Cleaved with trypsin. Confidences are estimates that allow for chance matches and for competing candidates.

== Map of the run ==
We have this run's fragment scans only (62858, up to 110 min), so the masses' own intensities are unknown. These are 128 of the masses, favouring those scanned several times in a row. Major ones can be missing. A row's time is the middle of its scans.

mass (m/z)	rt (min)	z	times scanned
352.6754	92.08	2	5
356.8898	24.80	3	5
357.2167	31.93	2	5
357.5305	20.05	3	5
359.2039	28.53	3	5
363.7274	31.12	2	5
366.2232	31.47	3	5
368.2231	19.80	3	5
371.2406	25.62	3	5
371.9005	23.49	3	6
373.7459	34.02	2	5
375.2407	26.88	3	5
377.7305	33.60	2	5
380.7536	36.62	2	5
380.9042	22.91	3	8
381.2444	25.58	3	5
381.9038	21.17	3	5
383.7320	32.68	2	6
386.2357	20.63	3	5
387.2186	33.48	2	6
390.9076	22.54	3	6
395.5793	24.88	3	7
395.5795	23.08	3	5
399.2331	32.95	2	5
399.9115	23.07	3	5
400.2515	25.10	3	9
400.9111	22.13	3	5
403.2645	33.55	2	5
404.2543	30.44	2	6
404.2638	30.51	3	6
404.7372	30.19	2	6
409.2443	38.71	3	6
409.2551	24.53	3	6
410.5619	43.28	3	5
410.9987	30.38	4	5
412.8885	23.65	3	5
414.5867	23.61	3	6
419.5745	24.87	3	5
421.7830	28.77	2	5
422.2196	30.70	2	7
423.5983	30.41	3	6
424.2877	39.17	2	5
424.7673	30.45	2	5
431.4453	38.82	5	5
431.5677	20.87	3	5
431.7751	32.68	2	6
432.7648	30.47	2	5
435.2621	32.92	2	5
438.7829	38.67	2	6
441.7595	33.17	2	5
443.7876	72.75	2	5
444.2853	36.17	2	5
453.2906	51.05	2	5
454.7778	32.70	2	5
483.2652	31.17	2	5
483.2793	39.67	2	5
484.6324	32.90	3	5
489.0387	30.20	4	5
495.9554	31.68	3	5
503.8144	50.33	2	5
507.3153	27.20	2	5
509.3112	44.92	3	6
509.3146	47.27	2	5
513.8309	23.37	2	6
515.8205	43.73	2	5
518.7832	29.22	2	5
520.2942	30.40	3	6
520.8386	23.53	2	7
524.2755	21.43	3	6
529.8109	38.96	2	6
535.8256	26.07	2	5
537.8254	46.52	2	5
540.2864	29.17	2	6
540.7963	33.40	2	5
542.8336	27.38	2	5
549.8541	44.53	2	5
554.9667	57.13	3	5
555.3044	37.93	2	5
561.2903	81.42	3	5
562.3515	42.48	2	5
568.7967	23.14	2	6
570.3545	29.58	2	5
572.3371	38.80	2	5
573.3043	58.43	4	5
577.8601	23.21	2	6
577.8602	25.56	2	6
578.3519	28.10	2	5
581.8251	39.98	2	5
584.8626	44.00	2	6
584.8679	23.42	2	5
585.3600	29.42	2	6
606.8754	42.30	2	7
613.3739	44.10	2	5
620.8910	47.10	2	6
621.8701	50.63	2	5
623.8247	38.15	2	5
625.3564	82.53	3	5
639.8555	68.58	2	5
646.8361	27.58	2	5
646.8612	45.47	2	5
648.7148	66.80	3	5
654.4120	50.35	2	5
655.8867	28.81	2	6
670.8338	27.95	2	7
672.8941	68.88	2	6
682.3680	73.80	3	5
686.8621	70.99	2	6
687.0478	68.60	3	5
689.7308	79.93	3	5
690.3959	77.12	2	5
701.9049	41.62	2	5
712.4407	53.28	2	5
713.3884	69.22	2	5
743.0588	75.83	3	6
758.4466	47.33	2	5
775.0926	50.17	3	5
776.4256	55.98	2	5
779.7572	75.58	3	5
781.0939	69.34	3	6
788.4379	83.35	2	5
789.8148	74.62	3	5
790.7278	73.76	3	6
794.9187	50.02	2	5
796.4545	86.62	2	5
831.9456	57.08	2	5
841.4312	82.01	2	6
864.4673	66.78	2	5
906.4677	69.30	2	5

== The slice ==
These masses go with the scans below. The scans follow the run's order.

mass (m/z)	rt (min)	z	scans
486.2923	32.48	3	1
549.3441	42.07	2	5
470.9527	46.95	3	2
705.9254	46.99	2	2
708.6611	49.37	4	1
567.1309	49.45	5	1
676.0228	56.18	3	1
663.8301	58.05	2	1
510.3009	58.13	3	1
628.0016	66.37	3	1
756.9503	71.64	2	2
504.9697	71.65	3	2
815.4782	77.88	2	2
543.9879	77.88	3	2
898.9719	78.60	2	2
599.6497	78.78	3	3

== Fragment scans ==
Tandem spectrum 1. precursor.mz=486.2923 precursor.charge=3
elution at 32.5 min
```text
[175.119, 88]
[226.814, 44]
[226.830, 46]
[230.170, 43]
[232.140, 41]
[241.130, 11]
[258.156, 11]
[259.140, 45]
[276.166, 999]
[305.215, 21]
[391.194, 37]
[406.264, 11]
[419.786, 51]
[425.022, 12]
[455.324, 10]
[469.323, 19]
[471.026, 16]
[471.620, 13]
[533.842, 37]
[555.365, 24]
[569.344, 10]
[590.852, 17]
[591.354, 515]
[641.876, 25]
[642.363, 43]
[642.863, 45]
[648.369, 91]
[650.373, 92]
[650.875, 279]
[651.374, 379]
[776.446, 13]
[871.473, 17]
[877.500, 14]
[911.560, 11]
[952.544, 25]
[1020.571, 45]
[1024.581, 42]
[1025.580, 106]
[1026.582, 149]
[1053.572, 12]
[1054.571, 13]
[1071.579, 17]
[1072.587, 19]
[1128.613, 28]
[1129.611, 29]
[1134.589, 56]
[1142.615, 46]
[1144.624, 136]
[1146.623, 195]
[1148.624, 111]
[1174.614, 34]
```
Matched peaks: [(175.119, "y1 +R"), (276.166, "y2 +T"), (391.194, "y3 +D"), (406.264, "b1 +[TMTpro]-T"), (419.786, "b2^2 +K[TMTpro]"), (469.323, "b3^2 +V"), (533.842, "b4^2 +E"), (591.354, "b5^2 +D"), (641.876, "b6^2 +T"), (258.156, "y2-18"), (259.140, "y2-17"), (776.446, "int(K[TMTpro]VED)"), (305.215, "tag ion")]
Candidate peptides:
1. [TMTpro]-TK[TMTpro]VEDTR, probable

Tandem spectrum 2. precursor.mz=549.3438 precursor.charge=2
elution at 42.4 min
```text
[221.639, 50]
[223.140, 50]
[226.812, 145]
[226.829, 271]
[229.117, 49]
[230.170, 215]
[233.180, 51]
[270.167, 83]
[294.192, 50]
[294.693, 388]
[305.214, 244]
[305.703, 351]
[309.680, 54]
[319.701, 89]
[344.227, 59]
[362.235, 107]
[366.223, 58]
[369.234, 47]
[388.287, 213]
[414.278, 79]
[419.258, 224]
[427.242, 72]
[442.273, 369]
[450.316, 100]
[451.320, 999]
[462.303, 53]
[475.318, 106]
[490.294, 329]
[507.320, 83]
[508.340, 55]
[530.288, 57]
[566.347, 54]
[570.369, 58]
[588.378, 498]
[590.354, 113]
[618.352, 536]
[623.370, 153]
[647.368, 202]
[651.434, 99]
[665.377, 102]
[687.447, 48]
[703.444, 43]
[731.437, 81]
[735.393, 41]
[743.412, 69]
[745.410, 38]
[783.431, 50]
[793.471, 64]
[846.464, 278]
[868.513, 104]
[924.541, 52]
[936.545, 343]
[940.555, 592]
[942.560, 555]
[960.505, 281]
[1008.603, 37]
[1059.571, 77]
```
Matched peaks: -
Candidate peptides: no confident match
Part of the spectrum fits: [TMTpro]-NAQLDNVHK[TMTpro] (3+), giving y1 451.320, b2 490.294, y2 588.378, b3 618.352, y3 687.447, b4 731.437, b5 846.464, b6 960.505, b7 1059.571

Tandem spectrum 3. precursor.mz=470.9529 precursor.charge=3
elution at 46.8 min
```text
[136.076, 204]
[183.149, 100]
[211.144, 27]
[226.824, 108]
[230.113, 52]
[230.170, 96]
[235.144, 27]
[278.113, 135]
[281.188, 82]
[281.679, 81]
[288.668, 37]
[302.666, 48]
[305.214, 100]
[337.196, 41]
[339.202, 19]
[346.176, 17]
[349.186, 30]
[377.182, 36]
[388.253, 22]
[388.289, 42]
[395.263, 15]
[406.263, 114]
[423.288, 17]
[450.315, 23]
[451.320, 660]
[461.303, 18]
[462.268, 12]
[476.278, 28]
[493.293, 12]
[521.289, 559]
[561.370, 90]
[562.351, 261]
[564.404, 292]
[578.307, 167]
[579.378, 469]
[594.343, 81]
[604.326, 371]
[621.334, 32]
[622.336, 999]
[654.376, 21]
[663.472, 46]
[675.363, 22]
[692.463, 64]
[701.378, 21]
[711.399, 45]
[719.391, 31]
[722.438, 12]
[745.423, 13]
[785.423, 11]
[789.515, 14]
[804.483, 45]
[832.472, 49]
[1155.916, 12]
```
Matched peaks: [(451.320, "y1 +K[TMTpro]"), (579.378, "y2 +Q"), (692.463, "y3 +I"), (789.515, "y4 +P"), (395.263, "y4^2"), (406.263, "b1 +[TMTpro]-T"), (521.289, "b2 +D"), (622.336, "b3 +T"), (719.391, "b4 +P"), (832.472, "b5 +I"), (561.370, "y2-18"), (562.351, "y2-17"), (281.679, "y2-17^2"), (604.326, "b3-18"), (701.378, "b4-18"), (493.293, "a2"), (594.343, "a3"), (804.483, "a5"), (183.149, "int(PI-28)"), (211.144, "int(PI)"), (339.202, "int(PIQ)"), (305.214, "tag ion")]
Candidate peptides:
1. [TMTpro]-TDTPIQK[TMTpro], secure

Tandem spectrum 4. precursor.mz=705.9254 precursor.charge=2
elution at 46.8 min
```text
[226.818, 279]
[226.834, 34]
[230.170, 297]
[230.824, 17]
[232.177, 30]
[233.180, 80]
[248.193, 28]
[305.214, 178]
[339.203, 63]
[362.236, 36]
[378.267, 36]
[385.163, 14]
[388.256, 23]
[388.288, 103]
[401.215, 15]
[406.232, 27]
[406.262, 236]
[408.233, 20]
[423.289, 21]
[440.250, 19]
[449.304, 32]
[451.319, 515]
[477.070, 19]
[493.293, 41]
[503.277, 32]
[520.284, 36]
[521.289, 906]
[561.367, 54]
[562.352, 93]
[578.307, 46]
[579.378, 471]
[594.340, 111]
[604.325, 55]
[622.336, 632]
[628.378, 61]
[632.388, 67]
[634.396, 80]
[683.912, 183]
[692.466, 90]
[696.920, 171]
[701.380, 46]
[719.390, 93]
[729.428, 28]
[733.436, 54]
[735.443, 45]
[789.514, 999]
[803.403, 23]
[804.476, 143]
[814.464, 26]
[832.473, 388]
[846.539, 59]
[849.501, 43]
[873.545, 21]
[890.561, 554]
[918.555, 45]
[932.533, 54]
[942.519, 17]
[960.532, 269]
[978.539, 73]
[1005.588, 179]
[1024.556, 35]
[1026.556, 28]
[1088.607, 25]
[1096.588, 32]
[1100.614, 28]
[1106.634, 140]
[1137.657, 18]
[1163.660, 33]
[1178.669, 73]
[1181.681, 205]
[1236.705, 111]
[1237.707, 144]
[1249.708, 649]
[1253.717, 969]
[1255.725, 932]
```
The same neutral mass as scan 3, at another charge and at about the same time. Recurring here: scan 3's b2, b3, b4, b5, y1, y2, y3 and y4.
Matched peaks: [(451.319, "y1 +K[TMTpro]"), (579.378, "y2 +Q"), (692.466, "y3 +I"), (789.514, "y4 +P"), (890.561, "y5 +T"), (1005.588, "y6 +D"), (406.262, "b1 +[TMTpro]-T"), (521.289, "b2 +D"), (622.336, "b3 +T"), (719.390, "b4 +P"), (832.473, "b5 +I"), (960.532, "b6 +Q"), (561.367, "y2-18"), (562.352, "y2-17"), (503.277, "b2-18"), (604.325, "b3-18"), (701.380, "b4-18"), (814.464, "b5-18"), (942.519, "b6-18"), (378.267, "a1"), (493.293, "a2"), (594.340, "a3"), (804.476, "a5"), (932.533, "a6"), (696.920, "prec-18^2"), (339.203, "int(PIQ)"), (440.250, "int(TPIQ)"), (305.214, "tag ion")]
Candidate peptides:
1. [TMTpro]-TDTPIQK[TMTpro], secure

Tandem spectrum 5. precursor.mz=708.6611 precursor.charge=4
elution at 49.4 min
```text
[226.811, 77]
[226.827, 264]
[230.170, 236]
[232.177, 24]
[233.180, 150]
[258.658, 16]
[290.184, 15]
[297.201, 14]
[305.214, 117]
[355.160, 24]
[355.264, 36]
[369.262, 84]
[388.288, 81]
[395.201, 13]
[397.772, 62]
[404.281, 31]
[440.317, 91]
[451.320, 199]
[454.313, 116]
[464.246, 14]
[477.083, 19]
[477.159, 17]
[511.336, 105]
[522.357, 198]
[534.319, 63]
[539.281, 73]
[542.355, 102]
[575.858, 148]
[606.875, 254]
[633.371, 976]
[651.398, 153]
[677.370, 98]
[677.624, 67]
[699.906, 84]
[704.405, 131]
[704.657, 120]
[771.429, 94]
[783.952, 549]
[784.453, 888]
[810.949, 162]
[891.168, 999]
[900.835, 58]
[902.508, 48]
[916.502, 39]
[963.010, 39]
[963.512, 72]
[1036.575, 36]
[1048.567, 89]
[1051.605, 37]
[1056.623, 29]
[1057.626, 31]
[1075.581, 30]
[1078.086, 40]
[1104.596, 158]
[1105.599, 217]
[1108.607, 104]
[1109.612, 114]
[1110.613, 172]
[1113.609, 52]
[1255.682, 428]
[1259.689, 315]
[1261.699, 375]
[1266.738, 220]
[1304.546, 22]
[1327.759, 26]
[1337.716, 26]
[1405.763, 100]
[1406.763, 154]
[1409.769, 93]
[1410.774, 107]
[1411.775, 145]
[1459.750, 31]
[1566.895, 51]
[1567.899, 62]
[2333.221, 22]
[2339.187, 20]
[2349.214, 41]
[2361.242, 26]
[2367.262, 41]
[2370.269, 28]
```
Matched peaks: [(451.320, "y1 +K[TMTpro]"), (522.357, "y2 +A"), (651.398, "y3 +E"), (542.355, "y4^2 +K[TMTpro]"), (606.875, "y5^2 +E"), (1327.759, "y6 +D"), (699.906, "y7^2 +A"), (1566.895, "y9 +PA"), (783.952, "y9^2"), (963.010, "y12^2 +NED"), (369.262, "b1^2 +[TMTpro]-K[TMTpro]"), (397.772, "b2^2 +G"), (454.313, "b3^2 +L"), (511.336, "b4^2 +N"), (575.858, "b5^2 +E"), (633.371, "b6^2 +D"), (704.405, "prec-17^4"), (355.160, "int(DPAA)"), (916.502, "int(PAADEK[TMTpro])"), (305.214, "tag ion"), (704.657, "prec-17^4+i"), (784.453, "y9^2+i"), (963.512, "y12^2+i"), (1567.899, "y9+i")]
Candidate peptides:
1. [TMTpro]-K[TMTpro]GLNEDPAADEK[TMTpro]EAK[TMTpro], secure

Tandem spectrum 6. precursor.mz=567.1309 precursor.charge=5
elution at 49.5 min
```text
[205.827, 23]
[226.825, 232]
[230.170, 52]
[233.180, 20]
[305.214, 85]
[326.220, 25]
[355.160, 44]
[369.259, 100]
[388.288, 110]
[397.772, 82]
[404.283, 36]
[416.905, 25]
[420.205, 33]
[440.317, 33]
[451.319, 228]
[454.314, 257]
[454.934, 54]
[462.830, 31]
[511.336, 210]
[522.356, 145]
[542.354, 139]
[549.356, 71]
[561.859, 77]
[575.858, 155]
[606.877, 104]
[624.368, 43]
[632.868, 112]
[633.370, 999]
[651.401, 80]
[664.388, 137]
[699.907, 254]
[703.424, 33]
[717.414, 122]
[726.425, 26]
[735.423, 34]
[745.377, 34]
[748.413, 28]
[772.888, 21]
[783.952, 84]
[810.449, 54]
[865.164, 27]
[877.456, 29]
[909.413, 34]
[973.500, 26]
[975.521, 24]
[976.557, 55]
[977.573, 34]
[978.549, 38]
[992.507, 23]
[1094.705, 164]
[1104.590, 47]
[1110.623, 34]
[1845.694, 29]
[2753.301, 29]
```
Same neutral mass as scan 5, at another charge and at about the same time. The peaks in common include scan 5's b6^2, y1, y2, y3, y4^2, y5^2, y7^2 and y9^2.
Matched peaks: [(451.319, "y1 +K[TMTpro]"), (522.356, "y2 +A"), (651.401, "y3 +E"), (542.354, "y4^2 +K[TMTpro]"), (606.877, "y5^2 +E"), (664.388, "y6^2 +D"), (699.907, "y7^2 +A"), (735.423, "y8^2 +A"), (783.952, "y9^2 +P"), (369.259, "b1^2 +[TMTpro]-K[TMTpro]"), (397.772, "b2^2 +G"), (454.314, "b3^2 +L"), (511.336, "b4^2 +N"), (575.858, "b5^2 +E"), (633.370, "b6^2 +D"), (717.414, "b8^2 +PA"), (810.449, "b10^2 +AD"), (726.425, "y8-18^2"), (624.368, "b6-18^2"), (355.160, "int(DPAA)"), (748.413, "int(ADEK[TMTpro])"), (305.214, "tag ion")]
Candidate peptides:
1. [TMTpro]-K[TMTpro]GLNEDPAADEK[TMTpro]EAK[TMTpro], secure

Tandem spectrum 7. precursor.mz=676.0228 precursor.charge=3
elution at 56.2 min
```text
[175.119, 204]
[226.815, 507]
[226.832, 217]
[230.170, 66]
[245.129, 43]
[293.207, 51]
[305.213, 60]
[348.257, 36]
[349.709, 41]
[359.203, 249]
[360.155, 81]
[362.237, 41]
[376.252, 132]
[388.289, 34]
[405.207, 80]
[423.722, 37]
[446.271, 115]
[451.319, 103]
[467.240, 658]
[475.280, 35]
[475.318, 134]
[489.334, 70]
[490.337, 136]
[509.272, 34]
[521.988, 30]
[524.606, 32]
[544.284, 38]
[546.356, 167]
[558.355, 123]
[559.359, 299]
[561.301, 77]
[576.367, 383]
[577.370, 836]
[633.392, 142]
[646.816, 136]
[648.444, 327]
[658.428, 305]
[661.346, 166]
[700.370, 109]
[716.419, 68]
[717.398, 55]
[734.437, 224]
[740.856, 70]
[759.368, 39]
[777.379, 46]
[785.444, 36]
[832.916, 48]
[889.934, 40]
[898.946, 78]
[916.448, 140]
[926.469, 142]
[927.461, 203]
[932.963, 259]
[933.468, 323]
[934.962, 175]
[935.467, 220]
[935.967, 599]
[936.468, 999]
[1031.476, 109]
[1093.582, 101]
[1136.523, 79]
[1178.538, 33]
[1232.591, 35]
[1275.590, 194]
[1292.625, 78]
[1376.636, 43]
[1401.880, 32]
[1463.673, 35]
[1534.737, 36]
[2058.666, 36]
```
Matched peaks: [(175.119, "y1 +R"), (405.207, "y3 +TE"), (561.301, "y4 +R"), (717.398, "y6 +GV"), (359.203, "y6^2"), (423.722, "y7^2 +E"), (933.468, "y8 +S"), (467.240, "y8^2"), (1292.625, "y11 +PFD"), (646.816, "y11^2"), (740.856, "y13^2 +ST"), (832.916, "y15^2 +LA"), (362.237, "b1 +[TMTpro]-G"), (475.318, "b2 +L"), (546.356, "b3 +A"), (633.392, "b4 +S"), (734.437, "b5 +T"), (1093.582, "b8 +PFD"), (926.469, "b15^2"), (544.284, "y4-17"), (700.370, "y6-17"), (916.448, "y8-17"), (1031.476, "y9-17"), (1178.538, "y10-17"), (1275.590, "y11-17"), (1376.636, "y12-17"), (1463.673, "y13-17"), (1534.737, "y14-17"), (716.419, "b5-18"), (360.155, "int(PFD)"), (305.213, "tag ion")]
Candidate peptides:
1. [TMTpro]-GLASTPFDSEGVRTER, secure

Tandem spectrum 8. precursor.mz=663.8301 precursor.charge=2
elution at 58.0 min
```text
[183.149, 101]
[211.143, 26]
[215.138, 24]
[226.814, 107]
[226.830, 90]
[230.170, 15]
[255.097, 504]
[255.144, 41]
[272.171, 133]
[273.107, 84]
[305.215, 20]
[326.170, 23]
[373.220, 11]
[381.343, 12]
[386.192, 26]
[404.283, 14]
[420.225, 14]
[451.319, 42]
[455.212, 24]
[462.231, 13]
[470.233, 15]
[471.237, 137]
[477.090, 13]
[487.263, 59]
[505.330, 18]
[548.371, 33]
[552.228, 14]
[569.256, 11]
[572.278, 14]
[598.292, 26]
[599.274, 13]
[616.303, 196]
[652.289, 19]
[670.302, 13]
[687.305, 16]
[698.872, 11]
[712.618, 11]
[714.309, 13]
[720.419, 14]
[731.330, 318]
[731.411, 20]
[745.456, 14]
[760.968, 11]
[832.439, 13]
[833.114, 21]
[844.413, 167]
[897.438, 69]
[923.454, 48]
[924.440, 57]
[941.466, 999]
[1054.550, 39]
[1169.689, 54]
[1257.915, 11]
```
Matched peaks: [(272.171, "y2 +PR"), (373.220, "y3 +T"), (487.263, "y4 +N"), (616.303, "y5 +E"), (731.330, "y6 +D"), (844.413, "y7 +I"), (941.466, "y8 +P"), (471.237, "y8^2"), (1054.550, "y9 +L"), (273.107, "b2 +[Acetyl]-TE"), (386.192, "b3 +L"), (255.144, "y2-17"), (470.233, "y4-17"), (598.292, "y5-18"), (599.274, "y5-17"), (714.309, "y6-17"), (923.454, "y8-18"), (924.440, "y8-17"), (462.231, "y8-18^2"), (255.097, "b2-18"), (183.149, "int(LP-28)"), (211.143, "int(LP)"), (326.170, "int(PID)"), (455.212, "int(PIDE)"), (569.256, "int(PIDEN)"), (670.302, "int(PIDENT)")]
Candidate peptides:
1. [Acetyl]-TELPIDENTPR, secure

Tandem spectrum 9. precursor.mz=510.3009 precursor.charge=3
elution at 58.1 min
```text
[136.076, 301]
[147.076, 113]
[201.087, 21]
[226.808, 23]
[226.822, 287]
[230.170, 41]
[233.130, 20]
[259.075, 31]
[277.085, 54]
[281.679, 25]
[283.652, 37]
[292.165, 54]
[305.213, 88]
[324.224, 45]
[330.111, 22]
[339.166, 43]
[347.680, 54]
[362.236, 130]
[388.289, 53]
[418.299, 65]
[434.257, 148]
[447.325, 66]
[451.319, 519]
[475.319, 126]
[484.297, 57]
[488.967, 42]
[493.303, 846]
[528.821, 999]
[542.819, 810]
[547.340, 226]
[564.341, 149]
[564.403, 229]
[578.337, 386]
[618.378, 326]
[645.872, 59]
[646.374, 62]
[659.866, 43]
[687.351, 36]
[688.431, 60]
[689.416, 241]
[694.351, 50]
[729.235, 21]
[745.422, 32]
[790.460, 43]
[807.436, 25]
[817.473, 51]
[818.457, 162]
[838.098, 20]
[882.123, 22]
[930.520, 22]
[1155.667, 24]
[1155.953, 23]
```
Matched peaks: [(451.319, "y1 +K[TMTpro]"), (564.403, "y2 +L"), (434.257, "b1 +[TMTpro]-E"), (547.340, "b2 +I"), (618.378, "b3 +A"), (689.416, "b4 +A"), (818.457, "b5 +E"), (790.460, "a5"), (488.967, "prec-64^3"), (305.213, "tag ion")]
Candidate peptides:
1. [TMTpro]-EIAAEM[Oxidation]LK[TMTpro], secure

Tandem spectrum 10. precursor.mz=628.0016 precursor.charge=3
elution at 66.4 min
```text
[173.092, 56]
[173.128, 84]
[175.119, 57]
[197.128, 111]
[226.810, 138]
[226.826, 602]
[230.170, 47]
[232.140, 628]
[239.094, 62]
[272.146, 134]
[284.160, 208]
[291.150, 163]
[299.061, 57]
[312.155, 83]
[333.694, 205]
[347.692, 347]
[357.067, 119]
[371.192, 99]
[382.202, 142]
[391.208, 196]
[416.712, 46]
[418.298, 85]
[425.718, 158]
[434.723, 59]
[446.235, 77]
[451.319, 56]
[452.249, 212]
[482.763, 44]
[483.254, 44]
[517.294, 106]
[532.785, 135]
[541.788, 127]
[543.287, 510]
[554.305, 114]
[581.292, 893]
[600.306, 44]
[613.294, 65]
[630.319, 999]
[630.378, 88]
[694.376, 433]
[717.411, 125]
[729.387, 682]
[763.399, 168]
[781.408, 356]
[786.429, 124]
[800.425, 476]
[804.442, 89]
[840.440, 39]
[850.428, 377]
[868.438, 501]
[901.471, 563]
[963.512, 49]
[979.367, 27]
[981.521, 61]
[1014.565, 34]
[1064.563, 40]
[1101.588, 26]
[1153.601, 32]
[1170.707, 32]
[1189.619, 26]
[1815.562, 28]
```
Matched peaks: [(175.119, "y1 +R"), (232.140, "y2 +G"), (446.235, "y4 +VD"), (543.287, "y5 +P"), (272.146, "y5^2"), (630.319, "y6 +S"), (729.387, "y7 +V"), (800.425, "y8 +A"), (901.471, "y9 +T"), (1101.588, "y11 +SL"), (452.249, "b1 +[TMTpro]-M[Oxidation]"), (581.292, "b2 +E"), (694.376, "b3 +L"), (781.408, "b4 +S"), (868.438, "b5 +S"), (981.521, "b6 +L"), (1153.601, "b8 +TA"), (613.294, "y6-17"), (517.294, "b2-64"), (630.378, "b3-64"), (717.411, "b4-64"), (763.399, "b4-18"), (804.442, "b5-64"), (850.428, "b5-18"), (963.512, "b6-18"), (1064.563, "b7-18"), (840.440, "a5"), (173.092, "int(TA)"), (197.128, "int(PV)"), (284.160, "int(VSP)"), (312.155, "int(PVD)")]
Candidate peptides:
1. [TMTpro]-M[Oxidation]ELSSLTAVSPVDGR, secure

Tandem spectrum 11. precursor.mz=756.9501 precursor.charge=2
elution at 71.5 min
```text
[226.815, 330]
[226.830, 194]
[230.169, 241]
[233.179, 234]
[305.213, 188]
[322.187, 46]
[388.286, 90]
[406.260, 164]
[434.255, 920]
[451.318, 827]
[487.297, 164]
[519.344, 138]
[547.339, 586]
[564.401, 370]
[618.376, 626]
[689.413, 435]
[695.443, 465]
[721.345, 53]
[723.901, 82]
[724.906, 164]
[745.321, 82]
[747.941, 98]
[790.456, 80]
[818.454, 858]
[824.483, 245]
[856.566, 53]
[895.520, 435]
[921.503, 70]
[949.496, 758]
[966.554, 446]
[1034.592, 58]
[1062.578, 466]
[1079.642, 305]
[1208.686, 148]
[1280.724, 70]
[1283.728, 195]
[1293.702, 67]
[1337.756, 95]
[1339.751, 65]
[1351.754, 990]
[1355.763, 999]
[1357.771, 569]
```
Against scan 9, the neutral mass is about 16.00 Da lighter. Shared peaks include that scan's b1, b2, b3, b4, b5, y1 and y2.
Matched peaks: [(451.318, "y1 +K[TMTpro]"), (564.401, "y2 +L"), (695.443, "y3 +M"), (824.483, "y4 +E"), (895.520, "y5 +A"), (966.554, "y6 +A"), (1079.642, "y7 +I"), (434.255, "b1 +[TMTpro]-E"), (547.339, "b2 +I"), (618.376, "b3 +A"), (689.413, "b4 +A"), (818.454, "b5 +E"), (949.496, "b6 +M"), (1062.578, "b7 +L"), (406.260, "a1"), (519.344, "a2"), (790.456, "a5"), (921.503, "a6"), (747.941, "prec-18^2"), (305.213, "tag ion")]
Candidate peptides:
1. [TMTpro]-EIAAEMLK[TMTpro], secure

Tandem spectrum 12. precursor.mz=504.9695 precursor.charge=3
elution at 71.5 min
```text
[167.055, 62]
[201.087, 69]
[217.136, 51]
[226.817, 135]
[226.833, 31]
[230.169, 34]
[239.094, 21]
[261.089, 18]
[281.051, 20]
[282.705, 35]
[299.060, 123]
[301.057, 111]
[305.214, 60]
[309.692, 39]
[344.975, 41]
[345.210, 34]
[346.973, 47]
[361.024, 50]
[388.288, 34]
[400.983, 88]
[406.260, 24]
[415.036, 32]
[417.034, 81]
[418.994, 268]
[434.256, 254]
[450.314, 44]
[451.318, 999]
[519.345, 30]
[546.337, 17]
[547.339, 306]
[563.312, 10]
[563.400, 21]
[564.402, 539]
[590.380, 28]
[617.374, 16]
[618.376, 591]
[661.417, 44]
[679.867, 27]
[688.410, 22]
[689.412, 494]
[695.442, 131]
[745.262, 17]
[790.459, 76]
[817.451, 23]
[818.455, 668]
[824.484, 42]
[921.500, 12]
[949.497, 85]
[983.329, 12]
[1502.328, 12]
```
Same neutral mass as scan 11, in a different charge state and at about the same time. Shared peaks include scan 11's b3, b4, b5, b6, y1, y2, y3 and y4.
Matched peaks: [(451.318, "y1 +K[TMTpro]"), (564.402, "y2 +L"), (282.705, "y2^2"), (695.442, "y3 +M"), (824.484, "y4 +E"), (434.256, "b1 +[TMTpro]-E"), (547.339, "b2 +I"), (618.376, "b3 +A"), (689.412, "b4 +A"), (818.455, "b5 +E"), (949.497, "b6 +M"), (406.260, "a1"), (519.345, "a2"), (590.380, "a3"), (661.417, "a4"), (790.459, "a5"), (921.500, "a6"), (201.087, "int(AE)"), (261.089, "int(EM)"), (305.214, "tag ion")]
Candidate peptides:
1. [TMTpro]-EIAAEMLK[TMTpro], secure

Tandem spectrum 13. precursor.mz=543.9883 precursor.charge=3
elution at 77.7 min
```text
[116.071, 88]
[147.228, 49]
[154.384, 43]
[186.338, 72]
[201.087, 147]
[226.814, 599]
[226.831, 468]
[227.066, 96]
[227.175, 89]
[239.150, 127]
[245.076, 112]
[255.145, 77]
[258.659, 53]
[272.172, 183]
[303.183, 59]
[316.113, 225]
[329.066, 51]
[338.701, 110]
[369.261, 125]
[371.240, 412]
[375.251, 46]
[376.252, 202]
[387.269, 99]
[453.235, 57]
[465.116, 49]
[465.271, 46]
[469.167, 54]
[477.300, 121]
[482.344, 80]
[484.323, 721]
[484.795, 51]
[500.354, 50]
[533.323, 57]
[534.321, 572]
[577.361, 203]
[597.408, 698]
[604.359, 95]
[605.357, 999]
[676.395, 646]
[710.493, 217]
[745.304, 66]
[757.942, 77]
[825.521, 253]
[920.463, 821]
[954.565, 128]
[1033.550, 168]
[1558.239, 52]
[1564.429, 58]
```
Matched peaks: [(116.071, "y1 +P"), (272.172, "y2 +R"), (371.240, "y3 +V"), (484.323, "y4 +I"), (597.408, "y5 +L"), (710.493, "y6 +L"), (825.521, "y7 +D"), (954.565, "y8 +E"), (376.252, "b1 +[TMTpro]-A"), (477.300, "b2 +T"), (534.321, "b3 +G"), (605.357, "b4 +A"), (676.395, "b5 +A"), (920.463, "b7 +ED"), (1033.550, "b8 +L"), (757.942, "b12^2"), (255.145, "y2-17"), (577.361, "a4"), (201.087, "int(AE)"), (227.066, "int(ED-18)"), (227.175, "int(LL)"), (245.076, "int(ED)"), (316.113, "int(AED)"), (369.261, "int(IVR)"), (482.344, "int(LIVR)")]
Candidate peptides:
1. [TMTpro]-ATGAAEDLLIVRP, secure

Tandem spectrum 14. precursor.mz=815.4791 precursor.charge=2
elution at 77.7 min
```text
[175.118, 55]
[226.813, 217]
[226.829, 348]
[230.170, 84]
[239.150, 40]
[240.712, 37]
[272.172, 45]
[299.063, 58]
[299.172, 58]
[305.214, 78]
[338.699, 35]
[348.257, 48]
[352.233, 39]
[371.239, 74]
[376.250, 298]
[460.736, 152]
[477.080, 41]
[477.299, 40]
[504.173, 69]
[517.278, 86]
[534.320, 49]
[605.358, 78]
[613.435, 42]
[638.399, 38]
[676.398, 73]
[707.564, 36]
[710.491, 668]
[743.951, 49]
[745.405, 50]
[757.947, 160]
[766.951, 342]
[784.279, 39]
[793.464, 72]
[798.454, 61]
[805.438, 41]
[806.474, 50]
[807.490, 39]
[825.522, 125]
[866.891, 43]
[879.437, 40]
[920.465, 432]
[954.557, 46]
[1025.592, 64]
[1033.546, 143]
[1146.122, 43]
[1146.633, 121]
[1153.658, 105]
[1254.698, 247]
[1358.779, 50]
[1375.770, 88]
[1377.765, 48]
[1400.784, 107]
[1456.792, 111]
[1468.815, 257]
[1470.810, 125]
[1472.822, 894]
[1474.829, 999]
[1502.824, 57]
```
The same neutral mass as scan 13, in a different charge state and at about the same time. Shared peaks include that scan's b7, b8, b12^2, y2, y3, y6, y7 and y8.
Matched peaks: [(272.172, "y2 +RP"), (371.239, "y3 +V"), (710.491, "y6 +LLI"), (825.522, "y7 +D"), (954.557, "y8 +E"), (1025.592, "y9 +A"), (1153.658, "y11 +GA"), (1254.698, "y12 +T"), (376.250, "b1 +[TMTpro]-A"), (477.299, "b2 +T"), (534.320, "b3 +G"), (605.358, "b4 +A"), (676.398, "b5 +A"), (805.438, "b6 +E"), (920.465, "b7 +D"), (1033.546, "b8 +L"), (1146.633, "b9 +L"), (1358.779, "b11 +IV"), (757.947, "b12^2 +R"), (348.257, "a1"), (806.474, "prec-18^2"), (305.214, "tag ion")]
Candidate peptides:
1. [TMTpro]-ATGAAEDLLIVRP, secure

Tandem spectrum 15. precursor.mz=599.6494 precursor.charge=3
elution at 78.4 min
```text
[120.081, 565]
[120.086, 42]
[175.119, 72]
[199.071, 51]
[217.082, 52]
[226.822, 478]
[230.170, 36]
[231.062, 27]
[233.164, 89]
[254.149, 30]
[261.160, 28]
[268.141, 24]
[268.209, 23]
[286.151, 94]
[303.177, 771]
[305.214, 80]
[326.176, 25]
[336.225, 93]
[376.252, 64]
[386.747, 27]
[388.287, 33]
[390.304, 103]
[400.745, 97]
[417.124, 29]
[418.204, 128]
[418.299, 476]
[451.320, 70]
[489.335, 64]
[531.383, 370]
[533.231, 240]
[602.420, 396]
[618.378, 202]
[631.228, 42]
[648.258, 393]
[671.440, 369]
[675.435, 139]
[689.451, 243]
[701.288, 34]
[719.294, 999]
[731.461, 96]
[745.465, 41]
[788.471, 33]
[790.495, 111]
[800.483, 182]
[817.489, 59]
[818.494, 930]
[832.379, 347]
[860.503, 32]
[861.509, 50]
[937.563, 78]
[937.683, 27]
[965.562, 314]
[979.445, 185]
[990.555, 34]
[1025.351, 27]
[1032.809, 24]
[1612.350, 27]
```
Matched peaks: [(175.119, "y1 +R"), (303.177, "y2 +Q"), (418.204, "y3 +D"), (533.231, "y4 +D"), (648.258, "y5 +D"), (719.294, "y6 +A"), (832.379, "y7 +L"), (979.445, "y8 +F"), (418.299, "b1 +[TMTpro]-I"), (531.383, "b2 +I"), (602.420, "b3 +A"), (689.451, "b4 +S"), (818.494, "b5 +E"), (965.562, "b6 +F"), (286.151, "y2-17"), (631.228, "y5-17"), (701.288, "y6-18"), (671.440, "b4-18"), (800.483, "b5-18"), (390.304, "a1"), (790.495, "a5"), (937.563, "a6"), (199.071, "int(SE-18)"), (217.082, "int(SE)"), (231.062, "int(DD)"), (233.164, "int(FL-28)"), (261.160, "int(FL)"), (417.124, "int(ADDD)"), (120.081, "immonium F"), (305.214, "tag ion")]
Candidate peptides:
1. [TMTpro]-IIASEFLADDDQR, secure

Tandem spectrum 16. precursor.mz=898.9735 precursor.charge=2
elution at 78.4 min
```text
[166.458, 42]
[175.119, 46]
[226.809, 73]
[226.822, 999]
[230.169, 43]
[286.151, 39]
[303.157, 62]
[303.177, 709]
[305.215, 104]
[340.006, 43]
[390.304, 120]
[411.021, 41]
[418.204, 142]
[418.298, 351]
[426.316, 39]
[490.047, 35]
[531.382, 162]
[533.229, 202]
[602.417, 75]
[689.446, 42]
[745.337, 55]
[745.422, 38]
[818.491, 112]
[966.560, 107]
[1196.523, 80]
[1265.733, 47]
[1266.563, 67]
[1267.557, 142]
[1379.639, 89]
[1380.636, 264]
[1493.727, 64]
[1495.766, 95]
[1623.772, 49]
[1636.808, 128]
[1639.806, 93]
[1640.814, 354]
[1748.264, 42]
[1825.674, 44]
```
Same neutral mass as scan 15, at another charge and at about the same time. The peaks in common include scan 15's b2, b3, b4, b5, y1, y2, y3 and y4.
Matched peaks: [(175.119, "y1 +R"), (303.177, "y2 +Q"), (418.204, "y3 +D"), (533.229, "y4 +D"), (1266.563, "y11"), (1379.639, "y12 +I"), (418.298, "b1 +[TMTpro]-I"), (531.382, "b2 +I"), (602.417, "b3 +A"), (689.446, "b4 +S"), (818.491, "b5 +E"), (286.151, "y2-17"), (390.304, "a1"), (305.215, "tag ion")]
Candidate peptides:
1. [TMTpro]-IIASEFLADDDQR, secure

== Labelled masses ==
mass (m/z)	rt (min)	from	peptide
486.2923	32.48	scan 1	[TMTpro]-TK[TMTpro]VEDTR
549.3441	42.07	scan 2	unlabelled
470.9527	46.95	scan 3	[TMTpro]-TDTPIQK[TMTpro]
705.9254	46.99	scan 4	[TMTpro]-TDTPIQK[TMTpro]
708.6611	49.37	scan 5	[TMTpro]-K[TMTpro]GLNEDPAADEK[TMTpro]EAK[TMTpro]
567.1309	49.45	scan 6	[TMTpro]-K[TMTpro]GLNEDPAADEK[TMTpro]EAK[TMTpro]
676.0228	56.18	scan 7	[TMTpro]-GLASTPFDSEGVRTER
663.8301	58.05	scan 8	[Acetyl]-TELPIDENTPR
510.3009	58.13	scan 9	[TMTpro]-EIAAEM[Oxidation]LK[TMTpro]
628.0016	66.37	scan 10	[TMTpro]-M[Oxidation]ELSSLTAVSPVDGR
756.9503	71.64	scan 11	[TMTpro]-EIAAEMLK[TMTpro]
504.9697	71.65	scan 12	[TMTpro]-EIAAEMLK[TMTpro]
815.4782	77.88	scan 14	[TMTpro]-ATGAAEDLLIVRP
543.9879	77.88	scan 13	[TMTpro]-ATGAAEDLLIVRP
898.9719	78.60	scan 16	[TMTpro]-IIASEFLADDDQR
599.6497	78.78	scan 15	[TMTpro]-IIASEFLADDDQR